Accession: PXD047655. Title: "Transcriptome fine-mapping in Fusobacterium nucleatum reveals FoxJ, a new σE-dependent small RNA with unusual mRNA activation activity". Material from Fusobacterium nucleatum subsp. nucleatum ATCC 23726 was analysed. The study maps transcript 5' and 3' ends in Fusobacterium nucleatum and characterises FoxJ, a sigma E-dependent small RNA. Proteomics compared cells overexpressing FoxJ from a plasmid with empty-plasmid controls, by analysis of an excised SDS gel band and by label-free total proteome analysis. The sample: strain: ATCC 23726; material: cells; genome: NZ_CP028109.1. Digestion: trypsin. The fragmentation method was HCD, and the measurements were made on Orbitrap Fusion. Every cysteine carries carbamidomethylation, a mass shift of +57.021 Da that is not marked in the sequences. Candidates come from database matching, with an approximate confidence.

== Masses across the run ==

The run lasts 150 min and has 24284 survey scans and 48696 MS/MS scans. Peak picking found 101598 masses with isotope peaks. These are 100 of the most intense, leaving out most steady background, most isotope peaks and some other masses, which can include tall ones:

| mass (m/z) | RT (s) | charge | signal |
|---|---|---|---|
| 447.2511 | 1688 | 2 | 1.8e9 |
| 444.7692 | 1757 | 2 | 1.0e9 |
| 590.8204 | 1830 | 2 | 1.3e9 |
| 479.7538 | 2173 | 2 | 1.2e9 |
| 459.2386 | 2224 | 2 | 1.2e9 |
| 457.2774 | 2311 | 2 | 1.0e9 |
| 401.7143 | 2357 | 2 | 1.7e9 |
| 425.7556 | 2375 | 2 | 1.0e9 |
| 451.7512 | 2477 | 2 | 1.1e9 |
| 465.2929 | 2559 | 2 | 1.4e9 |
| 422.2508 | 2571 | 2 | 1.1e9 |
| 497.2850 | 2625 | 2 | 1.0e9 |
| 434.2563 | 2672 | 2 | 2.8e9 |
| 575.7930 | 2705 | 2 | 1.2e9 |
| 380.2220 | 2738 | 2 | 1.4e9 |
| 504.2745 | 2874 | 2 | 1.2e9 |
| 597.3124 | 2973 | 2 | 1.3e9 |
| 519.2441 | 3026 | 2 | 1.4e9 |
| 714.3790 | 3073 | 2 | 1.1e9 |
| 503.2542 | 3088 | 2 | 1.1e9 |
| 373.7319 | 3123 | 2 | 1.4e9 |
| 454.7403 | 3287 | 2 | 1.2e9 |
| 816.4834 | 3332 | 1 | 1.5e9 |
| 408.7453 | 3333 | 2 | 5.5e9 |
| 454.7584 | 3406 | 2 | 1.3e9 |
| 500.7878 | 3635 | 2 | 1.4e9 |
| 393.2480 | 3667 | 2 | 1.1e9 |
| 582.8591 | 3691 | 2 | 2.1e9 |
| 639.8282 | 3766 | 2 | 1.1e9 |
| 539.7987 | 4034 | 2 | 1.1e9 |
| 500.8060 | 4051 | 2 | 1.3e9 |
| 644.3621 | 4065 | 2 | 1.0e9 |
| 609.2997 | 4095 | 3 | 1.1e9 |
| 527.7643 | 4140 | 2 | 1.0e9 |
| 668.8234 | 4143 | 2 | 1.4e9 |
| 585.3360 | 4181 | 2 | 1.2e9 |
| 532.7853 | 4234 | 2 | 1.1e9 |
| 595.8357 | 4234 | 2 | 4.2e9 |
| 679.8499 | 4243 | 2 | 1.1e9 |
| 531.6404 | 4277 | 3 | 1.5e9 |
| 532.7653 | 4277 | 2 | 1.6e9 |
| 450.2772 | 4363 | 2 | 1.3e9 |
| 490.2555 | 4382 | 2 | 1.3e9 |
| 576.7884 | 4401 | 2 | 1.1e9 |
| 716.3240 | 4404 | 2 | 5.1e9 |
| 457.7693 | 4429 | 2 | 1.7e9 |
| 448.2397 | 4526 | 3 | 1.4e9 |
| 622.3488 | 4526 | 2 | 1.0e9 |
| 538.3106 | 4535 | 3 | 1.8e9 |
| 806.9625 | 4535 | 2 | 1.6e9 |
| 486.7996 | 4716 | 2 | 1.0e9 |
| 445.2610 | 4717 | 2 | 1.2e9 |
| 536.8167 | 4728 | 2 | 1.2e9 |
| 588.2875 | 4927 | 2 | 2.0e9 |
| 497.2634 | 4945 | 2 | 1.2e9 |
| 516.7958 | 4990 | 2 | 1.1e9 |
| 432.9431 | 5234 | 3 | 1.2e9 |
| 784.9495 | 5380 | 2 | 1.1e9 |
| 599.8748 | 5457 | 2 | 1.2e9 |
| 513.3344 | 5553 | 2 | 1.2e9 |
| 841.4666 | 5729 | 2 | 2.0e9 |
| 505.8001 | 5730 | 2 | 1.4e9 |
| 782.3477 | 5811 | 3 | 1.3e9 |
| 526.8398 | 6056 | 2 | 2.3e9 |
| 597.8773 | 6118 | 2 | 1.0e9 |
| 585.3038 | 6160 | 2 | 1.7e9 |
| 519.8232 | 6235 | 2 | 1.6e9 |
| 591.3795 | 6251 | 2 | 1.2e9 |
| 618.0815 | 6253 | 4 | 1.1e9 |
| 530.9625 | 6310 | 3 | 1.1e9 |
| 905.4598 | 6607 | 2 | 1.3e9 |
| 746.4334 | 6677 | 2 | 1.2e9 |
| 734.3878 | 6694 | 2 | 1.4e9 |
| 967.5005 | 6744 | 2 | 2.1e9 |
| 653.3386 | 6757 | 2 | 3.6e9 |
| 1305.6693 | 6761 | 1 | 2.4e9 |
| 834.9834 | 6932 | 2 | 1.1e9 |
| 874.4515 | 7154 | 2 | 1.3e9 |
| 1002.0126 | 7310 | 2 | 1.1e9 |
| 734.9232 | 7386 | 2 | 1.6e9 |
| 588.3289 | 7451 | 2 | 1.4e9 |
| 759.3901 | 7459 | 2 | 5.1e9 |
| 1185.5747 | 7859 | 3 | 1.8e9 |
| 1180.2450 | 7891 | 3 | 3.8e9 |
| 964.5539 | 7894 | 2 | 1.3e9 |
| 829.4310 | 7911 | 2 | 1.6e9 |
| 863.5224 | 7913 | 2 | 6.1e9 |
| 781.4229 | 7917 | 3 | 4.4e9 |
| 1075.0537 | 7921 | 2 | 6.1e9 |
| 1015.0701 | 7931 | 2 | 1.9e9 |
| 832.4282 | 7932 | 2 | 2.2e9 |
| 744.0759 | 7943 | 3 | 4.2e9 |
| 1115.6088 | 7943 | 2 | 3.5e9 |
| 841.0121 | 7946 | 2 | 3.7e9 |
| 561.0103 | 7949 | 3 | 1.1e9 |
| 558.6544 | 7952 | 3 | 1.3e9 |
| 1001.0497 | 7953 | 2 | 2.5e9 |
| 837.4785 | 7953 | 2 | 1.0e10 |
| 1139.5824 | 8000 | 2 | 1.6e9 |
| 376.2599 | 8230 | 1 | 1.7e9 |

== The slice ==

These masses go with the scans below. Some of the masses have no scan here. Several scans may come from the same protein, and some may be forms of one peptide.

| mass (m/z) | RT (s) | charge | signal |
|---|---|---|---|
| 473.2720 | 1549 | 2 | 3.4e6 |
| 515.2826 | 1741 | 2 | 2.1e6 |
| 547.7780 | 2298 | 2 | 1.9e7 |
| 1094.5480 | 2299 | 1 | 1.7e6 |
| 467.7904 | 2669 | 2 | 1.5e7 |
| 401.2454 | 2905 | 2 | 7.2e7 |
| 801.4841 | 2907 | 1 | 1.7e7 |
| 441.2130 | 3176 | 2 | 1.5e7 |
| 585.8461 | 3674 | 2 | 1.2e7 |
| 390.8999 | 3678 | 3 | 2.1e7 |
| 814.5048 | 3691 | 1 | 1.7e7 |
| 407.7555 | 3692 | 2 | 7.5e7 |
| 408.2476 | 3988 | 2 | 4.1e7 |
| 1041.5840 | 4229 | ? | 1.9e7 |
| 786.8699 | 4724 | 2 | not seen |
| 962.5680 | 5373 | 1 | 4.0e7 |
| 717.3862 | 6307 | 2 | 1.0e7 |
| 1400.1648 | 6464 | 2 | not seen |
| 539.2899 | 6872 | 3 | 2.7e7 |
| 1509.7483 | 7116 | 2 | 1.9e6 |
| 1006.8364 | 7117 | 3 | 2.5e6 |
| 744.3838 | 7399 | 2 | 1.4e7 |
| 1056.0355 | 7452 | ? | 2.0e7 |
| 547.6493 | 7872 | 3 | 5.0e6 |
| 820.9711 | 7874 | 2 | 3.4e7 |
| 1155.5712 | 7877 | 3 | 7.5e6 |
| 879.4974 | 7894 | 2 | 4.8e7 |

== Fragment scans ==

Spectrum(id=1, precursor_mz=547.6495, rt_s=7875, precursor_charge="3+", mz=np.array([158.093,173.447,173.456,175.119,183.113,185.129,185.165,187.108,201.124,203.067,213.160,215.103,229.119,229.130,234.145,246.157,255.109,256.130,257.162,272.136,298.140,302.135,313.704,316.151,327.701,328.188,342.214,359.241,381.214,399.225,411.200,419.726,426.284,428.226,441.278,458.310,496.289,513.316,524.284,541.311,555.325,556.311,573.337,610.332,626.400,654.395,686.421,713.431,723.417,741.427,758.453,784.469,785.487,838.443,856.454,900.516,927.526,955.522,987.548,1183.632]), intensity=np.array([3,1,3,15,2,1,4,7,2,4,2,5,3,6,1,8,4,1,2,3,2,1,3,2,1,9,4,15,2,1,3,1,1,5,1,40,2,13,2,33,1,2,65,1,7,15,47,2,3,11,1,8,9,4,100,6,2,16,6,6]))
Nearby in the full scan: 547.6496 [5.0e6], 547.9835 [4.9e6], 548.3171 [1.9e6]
Best hit: DRVGILSDVLDVIAR
P(correct): 0.99
From: UPF0735 ACT domain-containing protein FN1487 (FN1487, Q8RDM5)
Fragment matches:
m/z 158.093: y1-NH3+
m/z 175.119: y1+
m/z 183.113: int. LS-H2O
m/z 185.129: int. IA
m/z 185.165: int. VL-CO
m/z 187.108: int. DV-CO
m/z 201.124: int. LS
m/z 203.067: int. SD
m/z 213.160: int. VL
m/z 215.103: int. DV
m/z 229.119: int. LD
m/z 229.130: y2-NH3+
m/z 246.157: y2+
m/z 255.109: b2-NH3+
m/z 272.136: b2+
m/z 298.140: int. LSD-H2O
m/z 302.135: int. SDV
m/z 316.151: int. LSD
m/z 327.701: b6++
m/z 328.188: int. DVL
m/z 342.214: y3-NH3+
m/z 359.241: y3+
m/z 399.225: int. DVIA
m/z 411.200: b4-NH3+
m/z 419.726: b8-H2O++
m/z 426.284: int. RVGI
m/z 428.226: b4+
m/z 441.278: y4-NH3+
m/z 458.310: y4+
m/z 513.316: a5+
m/z 524.284: b5-NH3+
m/z 541.311: b5+
m/z 555.325: y5-H2O+
m/z 556.311: y5-NH3+
m/z 573.337: y5+
m/z 626.400: a6+
m/z 654.395: b6+
m/z 686.421: y6+
m/z 713.431: a7+
m/z 723.417: b7-H2O+
m/z 741.427: b7+
m/z 785.487: y7+
m/z 838.443: b8-H2O+
m/z 856.454: b8+
m/z 900.516: y8+
m/z 927.526: a9+
m/z 955.522: b9+
m/z 987.548: y9+
m/z 1183.632: b11+

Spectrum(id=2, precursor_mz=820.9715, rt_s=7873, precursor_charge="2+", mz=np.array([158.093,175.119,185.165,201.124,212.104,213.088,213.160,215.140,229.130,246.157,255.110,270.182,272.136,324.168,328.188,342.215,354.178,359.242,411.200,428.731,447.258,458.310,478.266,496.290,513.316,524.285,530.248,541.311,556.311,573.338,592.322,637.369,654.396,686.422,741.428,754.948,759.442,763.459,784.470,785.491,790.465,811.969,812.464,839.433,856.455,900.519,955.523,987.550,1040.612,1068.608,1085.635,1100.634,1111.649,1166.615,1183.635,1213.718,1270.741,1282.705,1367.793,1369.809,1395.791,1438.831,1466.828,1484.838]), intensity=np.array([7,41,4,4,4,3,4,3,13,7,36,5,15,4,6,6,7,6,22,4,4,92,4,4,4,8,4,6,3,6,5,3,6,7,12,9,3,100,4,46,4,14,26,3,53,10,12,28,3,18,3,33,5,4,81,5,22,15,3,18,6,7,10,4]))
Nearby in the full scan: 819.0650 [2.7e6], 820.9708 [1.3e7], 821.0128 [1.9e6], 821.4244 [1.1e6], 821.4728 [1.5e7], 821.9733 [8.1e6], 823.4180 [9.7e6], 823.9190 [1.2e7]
Same neutral mass as scan 1, at another charge and at about the same time. Recurring here: scan 1's y2+, y3+, y4+, y5+, y6+, y7+, y8+ and y9+.
Best hit: DRVGILSDVLDVIAR
P(correct): 0.99
From: UPF0735 ACT domain-containing protein FN1487 (FN1487, Q8RDM5)
Fragment matches:
m/z 158.093: y1-NH3+
m/z 175.119: y1+
m/z 185.165: int. VL-CO
m/z 201.124: int. LS
m/z 213.160: int. VL
m/z 229.130: y2-NH3+
m/z 246.157: y2+
m/z 255.110: b2-NH3+
m/z 270.182: int. VGI
m/z 272.136: b2+
m/z 328.188: int. DVL
m/z 342.215: y3-NH3+
m/z 354.178: b3-NH3+
m/z 359.242: y3+
m/z 411.200: b4-NH3+
m/z 428.731: b8++
m/z 458.310: y4+
m/z 478.266: b9++
m/z 513.316: a5+
m/z 524.285: b5-NH3+
m/z 541.311: b5+
m/z 556.311: y5-NH3+
m/z 573.338: y5+
m/z 592.322: b11++
m/z 637.369: b6-NH3+
m/z 654.396: b6+
m/z 686.422: y6+
m/z 741.428: b7+
m/z 754.948: y14-NH3++
m/z 763.459: y14++
m/z 785.491: y7+
m/z 811.969: prec-H2O++
m/z 812.464: prec-NH3++
m/z 839.433: b8-NH3+
m/z 856.455: b8+
m/z 900.519: y8+
m/z 955.523: b9+
m/z 987.550: y9+
m/z 1040.612: a10+
m/z 1068.608: b10+
m/z 1100.634: y10+
m/z 1166.615: b11-NH3+
m/z 1183.635: b11+
m/z 1213.718: y11+
m/z 1270.741: y12+
m/z 1282.705: b12+
m/z 1367.793: a13+
m/z 1369.809: y13+
m/z 1395.791: b13+
m/z 1438.831: a14+
m/z 1466.828: b14+

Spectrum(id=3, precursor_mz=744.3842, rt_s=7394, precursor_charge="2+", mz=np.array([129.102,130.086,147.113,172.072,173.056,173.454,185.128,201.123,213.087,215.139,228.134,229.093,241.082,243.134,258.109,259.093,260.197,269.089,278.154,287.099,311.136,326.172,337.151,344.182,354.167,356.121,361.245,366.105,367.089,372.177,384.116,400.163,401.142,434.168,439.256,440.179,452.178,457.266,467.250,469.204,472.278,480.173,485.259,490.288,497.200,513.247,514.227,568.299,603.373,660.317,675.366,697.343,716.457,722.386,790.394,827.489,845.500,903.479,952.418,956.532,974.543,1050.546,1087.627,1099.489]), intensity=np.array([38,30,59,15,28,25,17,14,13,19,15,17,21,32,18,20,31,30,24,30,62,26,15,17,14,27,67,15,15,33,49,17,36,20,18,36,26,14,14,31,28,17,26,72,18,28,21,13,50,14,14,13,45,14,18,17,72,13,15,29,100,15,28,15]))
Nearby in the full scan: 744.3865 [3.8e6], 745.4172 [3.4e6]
Best hit: DGNNLEELIETLK
P(correct): 0.99
From: 1-deoxy-D-xylulose-5-phosphate synthase (dxs, D5RBB8)
Fragment matches:
m/z 129.102: y1-H2O+
m/z 130.086: y1-NH3+
m/z 147.113: y1+
m/z 172.072: int. GN
m/z 173.056: b2+
m/z 215.139: int. TL
m/z 228.134: int. NL
m/z 229.093: int. NN
m/z 241.082: int. EE-H2O
m/z 243.134: int. LE
m/z 259.093: int. EE
m/z 260.197: y2+
m/z 269.089: b3-H2O+
m/z 287.099: b3+
m/z 326.172: int. IET-H2O
m/z 344.182: int. IET
m/z 354.167: int. LEE-H2O
m/z 361.245: y3+
m/z 372.177: int. LEE
m/z 384.116: b4-NH3+
m/z 401.142: b4+
m/z 457.266: int. LIET
m/z 472.278: y4-H2O+
m/z 485.259: int. LEEL
m/z 490.288: y4+
m/z 497.200: b5-NH3+
m/z 514.227: b5+
m/z 603.373: y5+
m/z 716.457: y6+
m/z 827.489: y7-H2O+
m/z 845.500: y7+
m/z 956.532: y8-H2O+
m/z 974.543: y8+
m/z 1087.627: y9+

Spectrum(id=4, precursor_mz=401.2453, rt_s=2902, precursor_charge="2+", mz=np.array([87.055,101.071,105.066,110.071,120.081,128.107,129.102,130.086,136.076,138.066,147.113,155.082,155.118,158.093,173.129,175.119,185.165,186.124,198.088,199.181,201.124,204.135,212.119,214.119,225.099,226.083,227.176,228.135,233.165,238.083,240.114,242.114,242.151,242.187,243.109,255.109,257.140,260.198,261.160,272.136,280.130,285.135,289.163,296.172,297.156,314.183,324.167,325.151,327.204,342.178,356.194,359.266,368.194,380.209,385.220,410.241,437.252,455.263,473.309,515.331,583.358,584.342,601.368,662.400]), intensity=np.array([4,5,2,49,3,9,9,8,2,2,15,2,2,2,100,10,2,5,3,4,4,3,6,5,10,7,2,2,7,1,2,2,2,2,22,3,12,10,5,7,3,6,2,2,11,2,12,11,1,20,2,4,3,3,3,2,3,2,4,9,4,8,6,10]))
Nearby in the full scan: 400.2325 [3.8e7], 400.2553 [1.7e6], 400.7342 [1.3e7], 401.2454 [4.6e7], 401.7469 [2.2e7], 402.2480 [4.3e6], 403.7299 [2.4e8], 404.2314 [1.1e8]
Best hit: SIQNVIK
P(correct): 0.99
From: UPF0735 ACT domain-containing protein FN1487 (FN1487, Q8RDM5)
Fragment matches:
m/z 87.055: imm N
m/z 101.071: imm Q
m/z 129.102: y1-H2O+
m/z 130.086: y1-NH3+
m/z 147.113: y1+
m/z 173.129: a2+
m/z 201.124: b2+
m/z 242.187: y2-H2O+
m/z 260.198: y2+
m/z 327.204: int. NVI
m/z 342.178: int. QNV
m/z 356.194: int. IQN
m/z 359.266: y3+
m/z 455.263: int. IQNV
m/z 473.309: y4+
m/z 584.342: y5-NH3+
m/z 601.368: y5+

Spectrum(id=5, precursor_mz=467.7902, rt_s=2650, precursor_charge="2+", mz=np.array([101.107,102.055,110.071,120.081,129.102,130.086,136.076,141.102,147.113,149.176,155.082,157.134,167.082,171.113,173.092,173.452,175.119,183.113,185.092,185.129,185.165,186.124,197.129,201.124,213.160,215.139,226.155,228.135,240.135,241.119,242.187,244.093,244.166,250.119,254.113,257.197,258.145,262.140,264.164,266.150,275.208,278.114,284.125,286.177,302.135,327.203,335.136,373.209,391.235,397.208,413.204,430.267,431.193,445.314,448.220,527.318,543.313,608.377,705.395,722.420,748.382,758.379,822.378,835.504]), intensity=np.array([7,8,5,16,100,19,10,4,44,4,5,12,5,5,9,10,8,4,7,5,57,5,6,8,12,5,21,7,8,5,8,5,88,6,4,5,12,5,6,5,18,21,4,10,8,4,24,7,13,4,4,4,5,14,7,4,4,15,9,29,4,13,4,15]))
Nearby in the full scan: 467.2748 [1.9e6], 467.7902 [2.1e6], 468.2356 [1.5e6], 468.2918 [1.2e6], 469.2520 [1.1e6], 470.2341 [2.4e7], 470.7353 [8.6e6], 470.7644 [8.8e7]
Best hit: VLNYGLKK
P(correct): 0.99
From: 1-deoxy-D-xylulose-5-phosphate synthase (dxs, D5RBB8)
Fragment matches:
m/z 101.107: imm K
m/z 129.102: y1-H2O+
m/z 130.086: y1-NH3+
m/z 136.076: imm Y
m/z 147.113: y1+
m/z 185.165: a2+
m/z 213.160: b2+
m/z 257.197: y2-H2O+
m/z 275.208: y2+
m/z 327.203: b3+
m/z 335.136: int. NYG
m/z 445.314: y4+
m/z 448.220: int. LNYG
m/z 608.377: y5+
m/z 705.395: y6-NH3+
m/z 722.420: y6+
m/z 835.504: y7+

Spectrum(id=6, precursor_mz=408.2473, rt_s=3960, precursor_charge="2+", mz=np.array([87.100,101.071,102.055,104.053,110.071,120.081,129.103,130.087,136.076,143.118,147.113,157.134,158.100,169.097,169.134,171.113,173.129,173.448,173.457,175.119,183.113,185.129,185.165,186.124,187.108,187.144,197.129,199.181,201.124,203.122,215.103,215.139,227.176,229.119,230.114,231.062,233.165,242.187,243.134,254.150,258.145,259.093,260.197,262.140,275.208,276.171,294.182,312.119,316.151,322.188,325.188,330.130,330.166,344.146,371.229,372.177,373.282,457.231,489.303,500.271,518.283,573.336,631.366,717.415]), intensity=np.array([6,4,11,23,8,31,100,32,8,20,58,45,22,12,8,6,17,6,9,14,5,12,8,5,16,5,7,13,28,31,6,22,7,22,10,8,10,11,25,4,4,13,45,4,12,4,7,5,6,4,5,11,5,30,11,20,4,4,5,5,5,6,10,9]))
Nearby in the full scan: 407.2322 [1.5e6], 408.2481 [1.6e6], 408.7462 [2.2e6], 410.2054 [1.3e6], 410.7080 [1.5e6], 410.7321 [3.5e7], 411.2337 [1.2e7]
Best hit: EIEALIK
P(correct): 0.50
Alternatives: ALLEEIK (prob. 0.10); VN[+0.9840]DLILK (prob. 0.05)
Fragment matches under the best match:
m/z 102.055: a1+
m/z 129.103: y1-H2O+
m/z 130.087: y1-NH3+
m/z 147.113: y1+
m/z 215.139: a2+
m/z 242.187: y2-H2O+
m/z 243.134: b2+
m/z 260.197: y2+
m/z 372.177: b3+
m/z 373.282: y3+

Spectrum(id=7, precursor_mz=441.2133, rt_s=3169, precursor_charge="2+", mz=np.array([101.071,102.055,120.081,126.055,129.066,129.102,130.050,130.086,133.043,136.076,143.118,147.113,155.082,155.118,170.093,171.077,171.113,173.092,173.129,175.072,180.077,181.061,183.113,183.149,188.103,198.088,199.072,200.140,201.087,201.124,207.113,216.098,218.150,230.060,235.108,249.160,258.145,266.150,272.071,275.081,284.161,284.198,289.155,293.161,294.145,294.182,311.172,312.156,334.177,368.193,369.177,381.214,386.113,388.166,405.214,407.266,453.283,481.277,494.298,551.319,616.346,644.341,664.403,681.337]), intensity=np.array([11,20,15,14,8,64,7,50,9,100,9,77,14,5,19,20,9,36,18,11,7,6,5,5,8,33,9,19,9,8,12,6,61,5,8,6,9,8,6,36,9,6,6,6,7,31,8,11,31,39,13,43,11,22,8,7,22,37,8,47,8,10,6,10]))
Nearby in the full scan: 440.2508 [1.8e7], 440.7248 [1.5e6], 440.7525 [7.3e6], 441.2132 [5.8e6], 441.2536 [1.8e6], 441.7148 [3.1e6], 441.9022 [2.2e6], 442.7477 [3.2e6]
Best hit: AECNLFK
P(correct): 0.90
From: 1-deoxy-D-xylulose-5-phosphate synthase (dxs, D5RBB8)
Fragment matches:
m/z 102.055: imm E
m/z 120.081: imm F
m/z 129.102: y1-H2O+
m/z 130.086: y1-NH3+
m/z 133.043: imm C(cam)
m/z 147.113: y1+
m/z 173.092: a2+
m/z 201.087: b2+
m/z 294.182: y2+
m/z 407.266: y3+
m/z 681.337: y5+
Probable co-eluting peptide: QSIGLYAK, 2+, precursor 440.25. Ions: b2+ 216.098, y2+ 218.150, y3+ 381.214, y4+ 494.298, y5+ 551.319, y6+ 664.403

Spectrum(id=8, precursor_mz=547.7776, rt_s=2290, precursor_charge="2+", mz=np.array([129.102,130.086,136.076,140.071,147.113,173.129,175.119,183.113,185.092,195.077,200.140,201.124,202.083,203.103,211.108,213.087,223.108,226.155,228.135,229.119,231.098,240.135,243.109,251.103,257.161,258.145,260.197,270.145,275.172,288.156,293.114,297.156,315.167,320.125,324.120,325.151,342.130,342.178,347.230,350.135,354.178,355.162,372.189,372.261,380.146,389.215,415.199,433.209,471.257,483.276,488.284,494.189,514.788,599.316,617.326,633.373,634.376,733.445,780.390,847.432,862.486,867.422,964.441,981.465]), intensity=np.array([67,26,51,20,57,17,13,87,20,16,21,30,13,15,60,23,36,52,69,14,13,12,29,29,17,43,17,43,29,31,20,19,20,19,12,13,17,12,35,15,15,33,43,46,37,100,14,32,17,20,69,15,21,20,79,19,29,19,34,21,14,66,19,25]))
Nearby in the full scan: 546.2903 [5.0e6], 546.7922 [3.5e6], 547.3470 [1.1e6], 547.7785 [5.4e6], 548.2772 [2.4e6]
Best hit: LNSYEVNQK
P(correct): 0.99
From: 1-deoxy-D-xylulose-5-phosphate synthase (dxs, D5RBB8)
Fragment matches:
m/z 129.102: y1-H2O+
m/z 130.086: y1-NH3+
m/z 136.076: imm Y
m/z 147.113: y1+
m/z 200.140: a2+
m/z 201.124: int. EV-CO
m/z 202.083: int. NS
m/z 211.108: b2-NH3+
m/z 223.108: int. SY-CO
m/z 228.135: b2+
m/z 229.119: int. EV
m/z 243.109: int. NQ
m/z 251.103: int. SY
m/z 257.161: y2-H2O+
m/z 258.145: y2-NH3+
m/z 275.172: y2+
m/z 293.114: int. YE
m/z 297.156: b3-H2O+
m/z 315.167: b3+
m/z 342.178: int. VNQ
m/z 372.189: y3-NH3+
m/z 380.146: int. SYE
m/z 389.215: y3+
m/z 471.257: y4-NH3+
m/z 488.284: y4+
m/z 494.189: int. NSYE
m/z 599.316: y5-H2O+
m/z 617.326: y5+
m/z 780.390: y6+
m/z 867.422: y7+
m/z 964.441: y8-NH3+
m/z 981.465: y8+

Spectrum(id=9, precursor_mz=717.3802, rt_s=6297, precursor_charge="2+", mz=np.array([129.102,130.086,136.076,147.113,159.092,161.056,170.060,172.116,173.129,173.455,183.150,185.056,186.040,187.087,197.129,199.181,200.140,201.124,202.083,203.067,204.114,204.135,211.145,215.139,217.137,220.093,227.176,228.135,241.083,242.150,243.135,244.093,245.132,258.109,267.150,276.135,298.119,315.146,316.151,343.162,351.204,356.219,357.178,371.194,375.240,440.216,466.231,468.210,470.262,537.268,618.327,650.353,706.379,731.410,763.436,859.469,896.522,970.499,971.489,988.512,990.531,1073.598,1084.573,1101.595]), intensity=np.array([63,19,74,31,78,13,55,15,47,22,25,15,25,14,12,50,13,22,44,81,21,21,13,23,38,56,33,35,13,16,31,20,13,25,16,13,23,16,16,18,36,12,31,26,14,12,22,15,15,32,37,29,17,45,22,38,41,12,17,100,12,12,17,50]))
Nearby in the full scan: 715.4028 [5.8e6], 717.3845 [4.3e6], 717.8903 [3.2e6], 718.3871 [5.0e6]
Best hit: WQENIIIADFGK
P(correct): 0.90
From: Uncharacterized protein (HMPREF0397_1320, D5RDN5)
Fragment matches:
m/z 129.102: y1-H2O+
m/z 130.086: y1-NH3+
m/z 147.113: y1+
m/z 159.092: imm W
m/z 204.135: y2+
m/z 298.119: b2-NH3+
m/z 315.146: b2+
m/z 351.204: y3+
m/z 357.178: int. ENI
m/z 466.231: y4+
m/z 470.262: int. ENII
m/z 537.268: y5+
m/z 650.353: y6+
m/z 763.436: y7+
m/z 1101.595: y10-H2O+

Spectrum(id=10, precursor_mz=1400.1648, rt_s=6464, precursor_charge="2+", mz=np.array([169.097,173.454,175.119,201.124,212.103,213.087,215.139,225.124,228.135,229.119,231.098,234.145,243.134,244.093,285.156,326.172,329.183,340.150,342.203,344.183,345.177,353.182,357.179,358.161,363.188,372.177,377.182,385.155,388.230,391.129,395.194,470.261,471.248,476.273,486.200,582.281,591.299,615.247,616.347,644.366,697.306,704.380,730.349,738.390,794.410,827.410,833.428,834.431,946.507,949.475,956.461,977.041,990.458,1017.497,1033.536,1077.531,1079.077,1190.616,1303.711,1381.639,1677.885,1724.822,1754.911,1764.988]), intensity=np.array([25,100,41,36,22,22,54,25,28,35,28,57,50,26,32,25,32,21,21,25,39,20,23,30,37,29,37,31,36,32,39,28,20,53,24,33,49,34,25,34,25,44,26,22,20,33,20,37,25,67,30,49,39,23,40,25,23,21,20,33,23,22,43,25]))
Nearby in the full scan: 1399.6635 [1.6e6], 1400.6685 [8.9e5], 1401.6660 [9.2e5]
Best hit: not identified
Seems to contain ions of: ELCTELTNLYNNNNASLELDLESK, 2+, precursor 1399.17. Ions: y2+ 234.145, b2+ 243.134, y3+ 363.188, y4+ 476.273, y5+ 591.299, y6+ 704.380, y7+ 833.428, y8+ 946.507, y9+ 1033.536

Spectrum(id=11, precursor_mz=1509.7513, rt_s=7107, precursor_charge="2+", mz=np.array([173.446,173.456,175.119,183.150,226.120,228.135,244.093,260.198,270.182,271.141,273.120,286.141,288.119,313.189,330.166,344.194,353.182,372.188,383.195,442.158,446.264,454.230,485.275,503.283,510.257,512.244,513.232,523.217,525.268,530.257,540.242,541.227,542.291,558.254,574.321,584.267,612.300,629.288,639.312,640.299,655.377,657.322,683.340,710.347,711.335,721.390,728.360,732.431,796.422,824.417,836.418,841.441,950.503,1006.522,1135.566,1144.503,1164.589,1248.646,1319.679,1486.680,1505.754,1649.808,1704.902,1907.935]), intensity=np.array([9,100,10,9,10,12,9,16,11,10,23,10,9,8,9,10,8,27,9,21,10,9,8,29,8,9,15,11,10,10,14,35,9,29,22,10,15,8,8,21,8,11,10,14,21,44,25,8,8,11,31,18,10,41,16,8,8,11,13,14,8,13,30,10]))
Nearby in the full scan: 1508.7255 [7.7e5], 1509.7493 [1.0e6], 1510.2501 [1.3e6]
Best hit: GETGNVVAIVGDGSLSGGEALEGLDFAGGELK
P(correct): 0.99
From: 1-deoxy-D-xylulose-5-phosphate synthase (dxs, D5RBB8)
Fragment matches:
m/z 244.093: int. GGE
m/z 260.198: y2+
m/z 270.182: int. VVA
m/z 271.141: int. GNV
m/z 273.120: int. TGN
m/z 286.141: int. GLD
m/z 288.119: b3+
m/z 313.189: int. NVV
m/z 372.188: int. TGNV
m/z 442.158: b5-NH3+
m/z 446.264: y4+
m/z 485.275: y5-H2O+
m/z 503.283: y5+
m/z 530.257: a6+
m/z 540.242: b6-H2O+
m/z 541.227: b6-NH3+
m/z 558.254: b6+
m/z 574.321: y6+
m/z 639.312: b7-H2O+
m/z 640.299: b7-NH3+
m/z 657.322: b7+
m/z 710.347: b8-H2O+
m/z 711.335: b8-NH3+
m/z 721.390: y7+
m/z 728.360: b8+
m/z 824.417: b9-NH3+
m/z 836.418: y8+
m/z 841.441: b9+
m/z 1006.522: y10+
m/z 1135.566: y11+
m/z 1248.646: y12+
m/z 1319.679: y13+
m/z 1505.754: y15+
m/z 1649.808: y17+

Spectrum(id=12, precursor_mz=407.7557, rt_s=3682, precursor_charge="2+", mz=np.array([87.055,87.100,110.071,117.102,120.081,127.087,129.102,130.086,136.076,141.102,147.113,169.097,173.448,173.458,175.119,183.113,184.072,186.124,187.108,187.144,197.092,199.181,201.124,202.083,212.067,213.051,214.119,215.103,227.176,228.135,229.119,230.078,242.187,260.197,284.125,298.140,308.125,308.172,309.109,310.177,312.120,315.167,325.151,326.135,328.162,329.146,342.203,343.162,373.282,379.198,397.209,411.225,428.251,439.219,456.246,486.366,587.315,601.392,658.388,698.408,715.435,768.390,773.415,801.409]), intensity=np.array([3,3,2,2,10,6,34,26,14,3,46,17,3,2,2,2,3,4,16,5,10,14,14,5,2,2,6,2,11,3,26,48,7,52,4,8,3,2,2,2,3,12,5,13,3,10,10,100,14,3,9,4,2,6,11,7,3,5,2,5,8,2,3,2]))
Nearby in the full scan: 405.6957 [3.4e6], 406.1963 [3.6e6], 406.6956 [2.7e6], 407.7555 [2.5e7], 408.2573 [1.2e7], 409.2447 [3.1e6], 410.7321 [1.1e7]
Best hit: VNDLILK
P(correct): 0.99
From: UPF0735 ACT domain-containing protein FN1487 (FN1487, Q8RDM5)
Fragment matches:
m/z 87.055: imm N
m/z 129.102: y1-H2O+
m/z 130.086: y1-NH3+
m/z 147.113: y1+
m/z 186.124: a2+
m/z 197.092: b2-NH3+
m/z 214.119: b2+
m/z 242.187: y2-H2O+
m/z 260.197: y2+
m/z 312.120: b3-NH3+
m/z 329.146: b3+
m/z 342.203: int. DLI
m/z 343.162: int. NDL
m/z 373.282: y3+
m/z 456.246: int. NDLI
m/z 486.366: y4+
m/z 601.392: y5+
m/z 698.408: y6-NH3+
m/z 715.435: y6+

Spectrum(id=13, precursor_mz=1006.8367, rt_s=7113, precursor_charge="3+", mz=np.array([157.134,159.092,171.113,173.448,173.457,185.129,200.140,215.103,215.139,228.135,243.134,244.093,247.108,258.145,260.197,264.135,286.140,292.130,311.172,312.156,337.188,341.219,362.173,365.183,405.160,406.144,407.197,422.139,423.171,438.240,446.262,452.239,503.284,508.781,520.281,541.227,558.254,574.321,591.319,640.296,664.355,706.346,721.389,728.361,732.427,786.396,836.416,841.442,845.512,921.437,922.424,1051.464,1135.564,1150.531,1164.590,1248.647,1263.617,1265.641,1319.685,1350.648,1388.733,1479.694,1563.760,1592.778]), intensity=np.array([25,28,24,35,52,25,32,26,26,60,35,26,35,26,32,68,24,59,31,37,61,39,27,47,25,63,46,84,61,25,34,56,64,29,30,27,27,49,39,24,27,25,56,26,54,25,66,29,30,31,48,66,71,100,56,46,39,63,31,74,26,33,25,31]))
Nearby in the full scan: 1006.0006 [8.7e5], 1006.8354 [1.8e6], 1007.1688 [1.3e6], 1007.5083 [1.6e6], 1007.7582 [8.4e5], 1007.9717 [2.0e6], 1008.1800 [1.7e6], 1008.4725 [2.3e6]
The same neutral mass as scan 11, at another charge and at about the same time. Shared peaks include that scan's y4+, y5+, y6+, y7+, y8+, y11+, y12+ and y13+.
Best hit: GETGNVVAIVGDGSLSGGEALEGLDFAGGELK
P(correct): 0.90
From: 1-deoxy-D-xylulose-5-phosphate synthase (dxs, D5RBB8)
Fragment matches:
m/z 244.093: int. GGE
m/z 258.145: int. GSL
m/z 260.197: y2+
m/z 286.140: int. GLD
m/z 341.219: int. AIVG
m/z 446.262: y4+
m/z 503.284: y5+
m/z 541.227: b6-NH3+
m/z 558.254: b6+
m/z 574.321: y6+
m/z 640.296: b7-NH3+
m/z 721.389: y7+
m/z 728.361: b8+
m/z 836.416: y8+
m/z 841.442: b9+
m/z 1135.564: y11+
m/z 1248.647: y12+
m/z 1319.685: y13+

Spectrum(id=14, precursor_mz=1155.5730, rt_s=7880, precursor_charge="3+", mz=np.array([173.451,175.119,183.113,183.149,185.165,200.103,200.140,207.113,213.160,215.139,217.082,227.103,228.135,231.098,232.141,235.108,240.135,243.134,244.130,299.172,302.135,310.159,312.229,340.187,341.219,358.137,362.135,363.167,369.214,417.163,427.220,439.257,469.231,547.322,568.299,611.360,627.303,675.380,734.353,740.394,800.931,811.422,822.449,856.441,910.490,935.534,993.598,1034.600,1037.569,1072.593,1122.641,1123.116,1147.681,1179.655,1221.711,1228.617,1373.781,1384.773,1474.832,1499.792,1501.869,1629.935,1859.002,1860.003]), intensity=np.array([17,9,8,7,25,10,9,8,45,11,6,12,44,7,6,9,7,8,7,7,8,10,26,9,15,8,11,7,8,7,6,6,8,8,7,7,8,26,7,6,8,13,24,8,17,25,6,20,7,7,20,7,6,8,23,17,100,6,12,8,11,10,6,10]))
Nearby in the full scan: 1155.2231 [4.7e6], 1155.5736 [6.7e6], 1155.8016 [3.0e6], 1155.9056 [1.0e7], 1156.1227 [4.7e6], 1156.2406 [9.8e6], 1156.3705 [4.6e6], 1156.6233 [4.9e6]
Best hit: INLEPLTDAEIDITDELN[+0.9840]GHNLSIVACGLADK
P(correct): 0.50
Alternatives: INLEPLTDAEIDITDELNGHN[+0.9840]LSIVACGLADK (prob. 0.10)
From: Uncharacterized protein (HMPREF0397_1320, D5RDN5), if the peptide is right
Fragment matches under the best match:
m/z 200.140: a2+
m/z 228.135: b2+
m/z 244.130: y2-H2O+
m/z 341.219: b3+
m/z 734.353: y7+

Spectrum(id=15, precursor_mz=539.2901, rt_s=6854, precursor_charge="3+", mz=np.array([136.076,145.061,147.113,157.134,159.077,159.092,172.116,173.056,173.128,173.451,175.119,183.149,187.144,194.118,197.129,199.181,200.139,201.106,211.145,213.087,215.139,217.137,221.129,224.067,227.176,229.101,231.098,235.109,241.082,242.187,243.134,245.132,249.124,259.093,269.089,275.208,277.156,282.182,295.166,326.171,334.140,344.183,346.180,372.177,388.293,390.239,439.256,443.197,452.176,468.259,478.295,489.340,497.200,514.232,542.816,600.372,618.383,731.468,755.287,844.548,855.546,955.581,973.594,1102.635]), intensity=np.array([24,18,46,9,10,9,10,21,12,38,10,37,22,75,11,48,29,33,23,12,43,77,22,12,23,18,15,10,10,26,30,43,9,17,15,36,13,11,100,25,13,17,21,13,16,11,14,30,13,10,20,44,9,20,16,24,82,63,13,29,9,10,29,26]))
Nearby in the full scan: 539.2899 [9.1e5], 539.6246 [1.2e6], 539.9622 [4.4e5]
Compared with scan 3, this peptide measures about 128.09 Da heavier. Shared peaks include scan 3's b2+, b5+ and y1+. Moved by the same mass: that scan's y2+ to 388.293 (y3+ here), y3+ to 489.340 (y4+ here), y4+ to 618.383 (y5+ here), y5+ to 731.468 (y6+ here), y6+ to 844.548 (y7+ here).
Best hit: DGNNLEELIETLKK
P(correct): 0.99
From: 1-deoxy-D-xylulose-5-phosphate synthase (dxs, D5RBB8)
Fragment matches:
m/z 145.061: a2+
m/z 147.113: y1+
m/z 173.056: b2+
m/z 269.089: b3-H2O+
m/z 275.208: y2+
m/z 326.171: int. IET-H2O
m/z 344.183: int. IET
m/z 372.177: int. LEE
m/z 388.293: y3+
m/z 478.295: y8-H2O++
m/z 489.340: y4+
m/z 497.200: b5-NH3+
m/z 514.232: b5+
m/z 542.816: y9-H2O++
m/z 600.372: y5-H2O+
m/z 618.383: y5+
m/z 731.468: y6+
m/z 755.287: b7-NH3+
m/z 844.548: y7+
m/z 955.581: y8-H2O+
m/z 973.594: y8+
m/z 1102.635: y9+

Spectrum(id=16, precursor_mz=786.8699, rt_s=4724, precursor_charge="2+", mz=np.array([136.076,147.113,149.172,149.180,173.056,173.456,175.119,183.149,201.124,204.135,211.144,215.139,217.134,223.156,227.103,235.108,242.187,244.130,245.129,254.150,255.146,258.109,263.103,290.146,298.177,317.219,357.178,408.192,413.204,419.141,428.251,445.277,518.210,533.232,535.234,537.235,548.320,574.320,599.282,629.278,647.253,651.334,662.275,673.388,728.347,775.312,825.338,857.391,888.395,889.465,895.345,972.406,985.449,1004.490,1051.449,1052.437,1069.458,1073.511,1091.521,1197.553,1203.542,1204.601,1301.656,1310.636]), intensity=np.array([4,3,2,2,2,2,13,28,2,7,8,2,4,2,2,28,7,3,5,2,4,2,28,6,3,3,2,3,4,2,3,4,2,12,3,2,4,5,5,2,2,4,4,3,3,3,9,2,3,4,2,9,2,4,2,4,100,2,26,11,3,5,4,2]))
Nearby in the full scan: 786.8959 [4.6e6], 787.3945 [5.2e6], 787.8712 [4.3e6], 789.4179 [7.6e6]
Best hit: DFIKPFYEGGEDR
P(correct): 0.99
From: UPF0735 ACT domain-containing protein FN1487 (FN1487, Q8RDM5)
Fragment matches:
m/z 136.076: imm Y
m/z 175.119: y1+
m/z 217.134: int. PF-CO
m/z 235.108: a2+
m/z 242.187: int. IK
m/z 245.129: int. PF
m/z 263.103: b2+
m/z 290.146: y2+
m/z 408.192: int. PFY
m/z 533.232: y5+
m/z 535.234: y9++
m/z 537.235: int. PFYE
m/z 599.282: y10++
m/z 662.275: y6+
m/z 825.338: y7+
m/z 972.406: y8+
m/z 1051.449: y9-H2O+
m/z 1052.437: y9-NH3+
m/z 1069.458: y9+
m/z 1197.553: y10+
m/z 1310.636: y11+

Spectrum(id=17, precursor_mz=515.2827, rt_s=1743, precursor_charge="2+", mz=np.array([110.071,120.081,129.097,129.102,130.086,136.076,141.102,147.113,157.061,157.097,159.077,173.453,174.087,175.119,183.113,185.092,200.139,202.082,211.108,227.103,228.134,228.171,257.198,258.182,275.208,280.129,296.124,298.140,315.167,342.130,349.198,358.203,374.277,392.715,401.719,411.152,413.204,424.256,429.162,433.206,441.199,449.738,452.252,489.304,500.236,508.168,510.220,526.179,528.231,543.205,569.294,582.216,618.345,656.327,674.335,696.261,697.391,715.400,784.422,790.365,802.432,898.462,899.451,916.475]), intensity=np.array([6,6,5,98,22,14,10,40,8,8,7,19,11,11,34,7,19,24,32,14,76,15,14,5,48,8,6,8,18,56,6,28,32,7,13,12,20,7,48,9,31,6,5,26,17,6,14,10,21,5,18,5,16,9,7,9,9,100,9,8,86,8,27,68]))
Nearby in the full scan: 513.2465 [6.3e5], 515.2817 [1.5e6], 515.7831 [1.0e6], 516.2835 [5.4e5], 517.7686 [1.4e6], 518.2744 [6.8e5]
Best hit: INSPEDVKK
P(correct): 0.99
From: 1-deoxy-D-xylulose-5-phosphate synthase (dxs, D5RBB8)
Fragment matches:
m/z 129.102: y1-H2O+
m/z 130.086: y1-NH3+
m/z 147.113: y1+
m/z 157.097: int. SP-CO
m/z 174.087: int. NS-CO
m/z 185.092: int. SP
m/z 200.139: a2+
m/z 202.082: int. NS
m/z 211.108: b2-NH3+
m/z 227.103: int. PE
m/z 228.134: b2+
m/z 228.171: int. VK
m/z 257.198: y2-H2O+
m/z 258.182: y2-NH3+
m/z 275.208: y2+
m/z 298.140: b3-NH3+
m/z 315.167: b3+
m/z 342.130: int. PED
m/z 349.198: y6-H2O++
m/z 358.203: y6++
m/z 374.277: y3+
m/z 392.715: y7-H2O++
m/z 401.719: y7++
m/z 429.162: int. SPED
m/z 441.199: int. PEDV
m/z 449.738: y8-H2O++
m/z 489.304: y4+
m/z 569.294: int. PEDVK
m/z 618.345: y5+
m/z 697.391: y6-H2O+
m/z 715.400: y6+
m/z 784.422: y7-H2O+
m/z 802.432: y7+
m/z 898.462: y8-H2O+
m/z 899.451: y8-NH3+
m/z 916.475: y8+

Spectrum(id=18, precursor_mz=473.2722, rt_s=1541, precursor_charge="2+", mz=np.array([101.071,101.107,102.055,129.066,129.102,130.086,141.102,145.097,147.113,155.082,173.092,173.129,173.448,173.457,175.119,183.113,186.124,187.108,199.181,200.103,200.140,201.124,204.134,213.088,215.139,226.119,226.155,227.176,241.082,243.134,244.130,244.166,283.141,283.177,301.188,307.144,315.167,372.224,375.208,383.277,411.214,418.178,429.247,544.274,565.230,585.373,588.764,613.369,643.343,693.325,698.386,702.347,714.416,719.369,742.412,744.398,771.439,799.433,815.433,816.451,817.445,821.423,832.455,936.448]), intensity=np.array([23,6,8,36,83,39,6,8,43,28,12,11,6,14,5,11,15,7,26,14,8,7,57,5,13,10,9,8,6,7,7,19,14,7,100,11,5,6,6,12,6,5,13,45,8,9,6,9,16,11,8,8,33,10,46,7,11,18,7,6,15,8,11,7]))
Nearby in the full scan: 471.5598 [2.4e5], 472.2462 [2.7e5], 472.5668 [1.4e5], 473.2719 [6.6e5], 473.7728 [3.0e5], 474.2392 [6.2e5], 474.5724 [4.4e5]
Best hit: LLRETEGK
P(correct): 0.99
From: 1-deoxy-D-xylulose-5-phosphate synthase (dxs, D5RBB8)
Fragment matches:
m/z 101.107: imm K
m/z 102.055: imm E
m/z 129.102: y1-H2O+
m/z 130.086: y1-NH3+
m/z 147.113: y1+
m/z 186.124: y2-H2O+
m/z 187.108: y2-NH3+
m/z 199.181: a2+
m/z 204.134: y2+
m/z 227.176: b2+
m/z 315.167: y3-H2O+
m/z 383.277: b3+
m/z 585.373: a5+
m/z 613.369: b5+
m/z 702.347: y6-NH3+
m/z 714.416: a6+
m/z 719.369: y6+
m/z 742.412: b6+
m/z 771.439: a7+
m/z 799.433: b7+
m/z 815.433: y7-NH3+
m/z 832.455: y7+
Probable co-eluting peptide: GAATVNGAPGK, 2+, precursor 471.75. Ions: b2+ 129.066, b3+ 200.103, y3+ 301.188, y4+ 372.224, y5+ 429.247

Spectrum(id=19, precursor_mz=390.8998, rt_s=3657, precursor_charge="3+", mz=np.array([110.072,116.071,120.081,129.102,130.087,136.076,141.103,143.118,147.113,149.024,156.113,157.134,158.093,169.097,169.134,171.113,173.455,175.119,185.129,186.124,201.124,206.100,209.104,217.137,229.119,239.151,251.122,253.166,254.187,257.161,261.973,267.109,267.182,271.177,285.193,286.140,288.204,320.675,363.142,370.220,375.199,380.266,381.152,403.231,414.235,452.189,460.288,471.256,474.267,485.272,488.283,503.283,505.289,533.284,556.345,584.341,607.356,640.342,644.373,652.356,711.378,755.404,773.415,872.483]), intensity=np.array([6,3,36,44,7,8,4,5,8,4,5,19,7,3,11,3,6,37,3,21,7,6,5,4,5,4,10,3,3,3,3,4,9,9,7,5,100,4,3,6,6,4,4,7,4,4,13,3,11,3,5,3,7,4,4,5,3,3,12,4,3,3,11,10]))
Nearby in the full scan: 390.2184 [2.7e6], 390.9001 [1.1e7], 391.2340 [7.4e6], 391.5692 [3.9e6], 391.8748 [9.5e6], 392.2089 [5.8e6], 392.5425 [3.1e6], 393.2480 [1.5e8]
Best hit: IGKVEGIADIR
P(correct): 0.99
From: UPF0735 ACT domain-containing protein FN1487 (FN1487, Q8RDM5)
Fragment matches:
m/z 141.103: b3-H2O++
m/z 143.118: a2+
m/z 158.093: y1-NH3+
m/z 171.113: b2+
m/z 175.119: y1+
m/z 271.177: y2-NH3+
m/z 285.193: int. GKV
m/z 286.140: int. VEG
m/z 288.204: y2+
m/z 380.266: b4-H2O+
m/z 403.231: y3+
m/z 414.235: int. GKVE
m/z 474.267: y4+
m/z 556.345: a6+
m/z 584.341: b6+
m/z 644.373: y6+
m/z 755.404: y7-H2O+
m/z 773.415: y7+
m/z 872.483: y8+

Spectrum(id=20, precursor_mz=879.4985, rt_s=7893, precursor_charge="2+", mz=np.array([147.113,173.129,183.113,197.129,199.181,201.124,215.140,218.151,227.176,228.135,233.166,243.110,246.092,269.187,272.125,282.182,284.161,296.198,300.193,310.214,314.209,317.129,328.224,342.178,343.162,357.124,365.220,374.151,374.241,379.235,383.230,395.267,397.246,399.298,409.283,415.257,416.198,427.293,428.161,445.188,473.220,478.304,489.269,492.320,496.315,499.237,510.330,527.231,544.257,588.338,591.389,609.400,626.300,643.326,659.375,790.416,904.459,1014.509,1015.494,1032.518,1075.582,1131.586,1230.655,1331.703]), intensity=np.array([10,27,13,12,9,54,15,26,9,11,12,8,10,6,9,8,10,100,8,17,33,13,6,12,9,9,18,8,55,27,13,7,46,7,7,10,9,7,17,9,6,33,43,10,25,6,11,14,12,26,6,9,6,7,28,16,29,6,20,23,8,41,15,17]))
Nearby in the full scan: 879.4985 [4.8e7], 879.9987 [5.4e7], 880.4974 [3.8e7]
Best hit: ISILTVVQNMAVDGVAK
P(correct): 0.99
From: UPF0735 ACT domain-containing protein FN1487 (FN1487, Q8RDM5)
Fragment matches:
m/z 147.113: y1+
m/z 173.129: a2+
m/z 183.113: b2-H2O+
m/z 197.129: int. LT-H2O
m/z 199.181: int. IL-CO
m/z 201.124: b2+
m/z 215.140: int. LT
m/z 218.151: y2+
m/z 227.176: int. IL
m/z 228.135: int. VQ
m/z 243.110: int. QN
m/z 246.092: int. NM
m/z 272.125: int. VDG
m/z 296.198: b3-H2O+
m/z 300.193: y3-NH3+
m/z 310.214: int. ILT-H2O
m/z 314.209: b3+
m/z 317.129: int. NMA
m/z 328.224: int. ILT
m/z 342.178: int. VQN
m/z 343.162: int. AVDG
m/z 374.151: int. QNM
m/z 374.241: y4+
m/z 399.298: a4+
m/z 409.283: b4-H2O+
m/z 415.257: int. SILT
m/z 416.198: int. NMAV
m/z 427.293: b4+
m/z 445.188: int. QNMA
m/z 473.220: int. VQNM
m/z 489.269: y5+
m/z 510.330: b5-H2O+
m/z 588.338: y6+
m/z 609.400: b6-H2O+
m/z 659.375: y7+
m/z 790.416: y8+
m/z 904.459: y9+
m/z 1014.509: y10-H2O+
m/z 1015.494: y10-NH3+
m/z 1032.518: y10+
m/z 1131.586: y11+
m/z 1230.655: y12+
m/z 1331.703: y13+

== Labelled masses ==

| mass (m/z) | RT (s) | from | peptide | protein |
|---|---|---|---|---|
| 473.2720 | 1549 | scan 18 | LLRETEGK | dxs |
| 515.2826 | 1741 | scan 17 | INSPEDVKK | dxs |
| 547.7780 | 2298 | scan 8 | LNSYEVNQK | dxs |
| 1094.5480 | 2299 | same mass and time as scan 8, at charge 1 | LNSYEVNQK | dxs |
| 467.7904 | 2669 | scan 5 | VLNYGLKK | dxs |
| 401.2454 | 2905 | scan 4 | SIQNVIK | FN1487 |
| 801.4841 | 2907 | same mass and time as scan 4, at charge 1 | SIQNVIK | FN1487 |
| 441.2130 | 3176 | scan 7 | AECNLFK | dxs |
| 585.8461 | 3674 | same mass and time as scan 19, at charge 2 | IGKVEGIADIR | FN1487 |
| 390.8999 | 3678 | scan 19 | IGKVEGIADIR | FN1487 |
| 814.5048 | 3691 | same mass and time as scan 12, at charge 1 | VNDLILK | FN1487 |
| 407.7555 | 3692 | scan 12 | VNDLILK | FN1487 |
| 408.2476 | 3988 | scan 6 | EIEALIK (uncertain) | - |
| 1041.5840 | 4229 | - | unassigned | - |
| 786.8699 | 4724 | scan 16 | DFIKPFYEGGEDR | FN1487 |
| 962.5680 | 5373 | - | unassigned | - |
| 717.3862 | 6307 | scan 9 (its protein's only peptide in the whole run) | WQENIIIADFGK | Uncharacterized protein (D5RDN5) (rests on one peptide) |
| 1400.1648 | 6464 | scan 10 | unassigned | - |
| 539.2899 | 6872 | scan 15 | DGNNLEELIETLKK | dxs |
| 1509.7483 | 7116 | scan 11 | GETGNVVAIVGDGSLSGGEALEGLDFAGGELK | dxs |
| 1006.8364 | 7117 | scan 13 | GETGNVVAIVGDGSLSGGEALEGLDFAGGELK | dxs |
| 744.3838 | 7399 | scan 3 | DGNNLEELIETLK | dxs |
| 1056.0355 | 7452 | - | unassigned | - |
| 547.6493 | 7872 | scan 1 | DRVGILSDVLDVIAR | FN1487 |
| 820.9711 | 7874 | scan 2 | DRVGILSDVLDVIAR | FN1487 |
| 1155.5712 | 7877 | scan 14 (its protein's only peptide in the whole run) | INLEPLTDAEIDITDELN[+0.9840]GHNLSIVACGLADK (only a guess) | Uncharacterized protein (D5RDN5), if the peptide is right (rests on one peptide) |
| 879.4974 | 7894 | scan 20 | ISILTVVQNMAVDGVAK | FN1487 |

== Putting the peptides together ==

- Scans 1, 2, 4, 12, 16, 19 and 20: 6 peptides of UPF0735 ACT domain-containing protein FN1487 (FN1487, Q8RDM5). These scans cover residues 24-37, 61-73, 83-97, 100-116 and 138-148 of its 153 residues.
- Scans 3, 5, 7, 8, 11, 13, 15, 17 and 18: 8 peptides of 1-deoxy-D-xylulose-5-phosphate synthase (dxs, D5RBB8). These scans cover residues 6-14, 133-164, 191-205, 216-229, 455-463 and 547-554 of its 583 residues.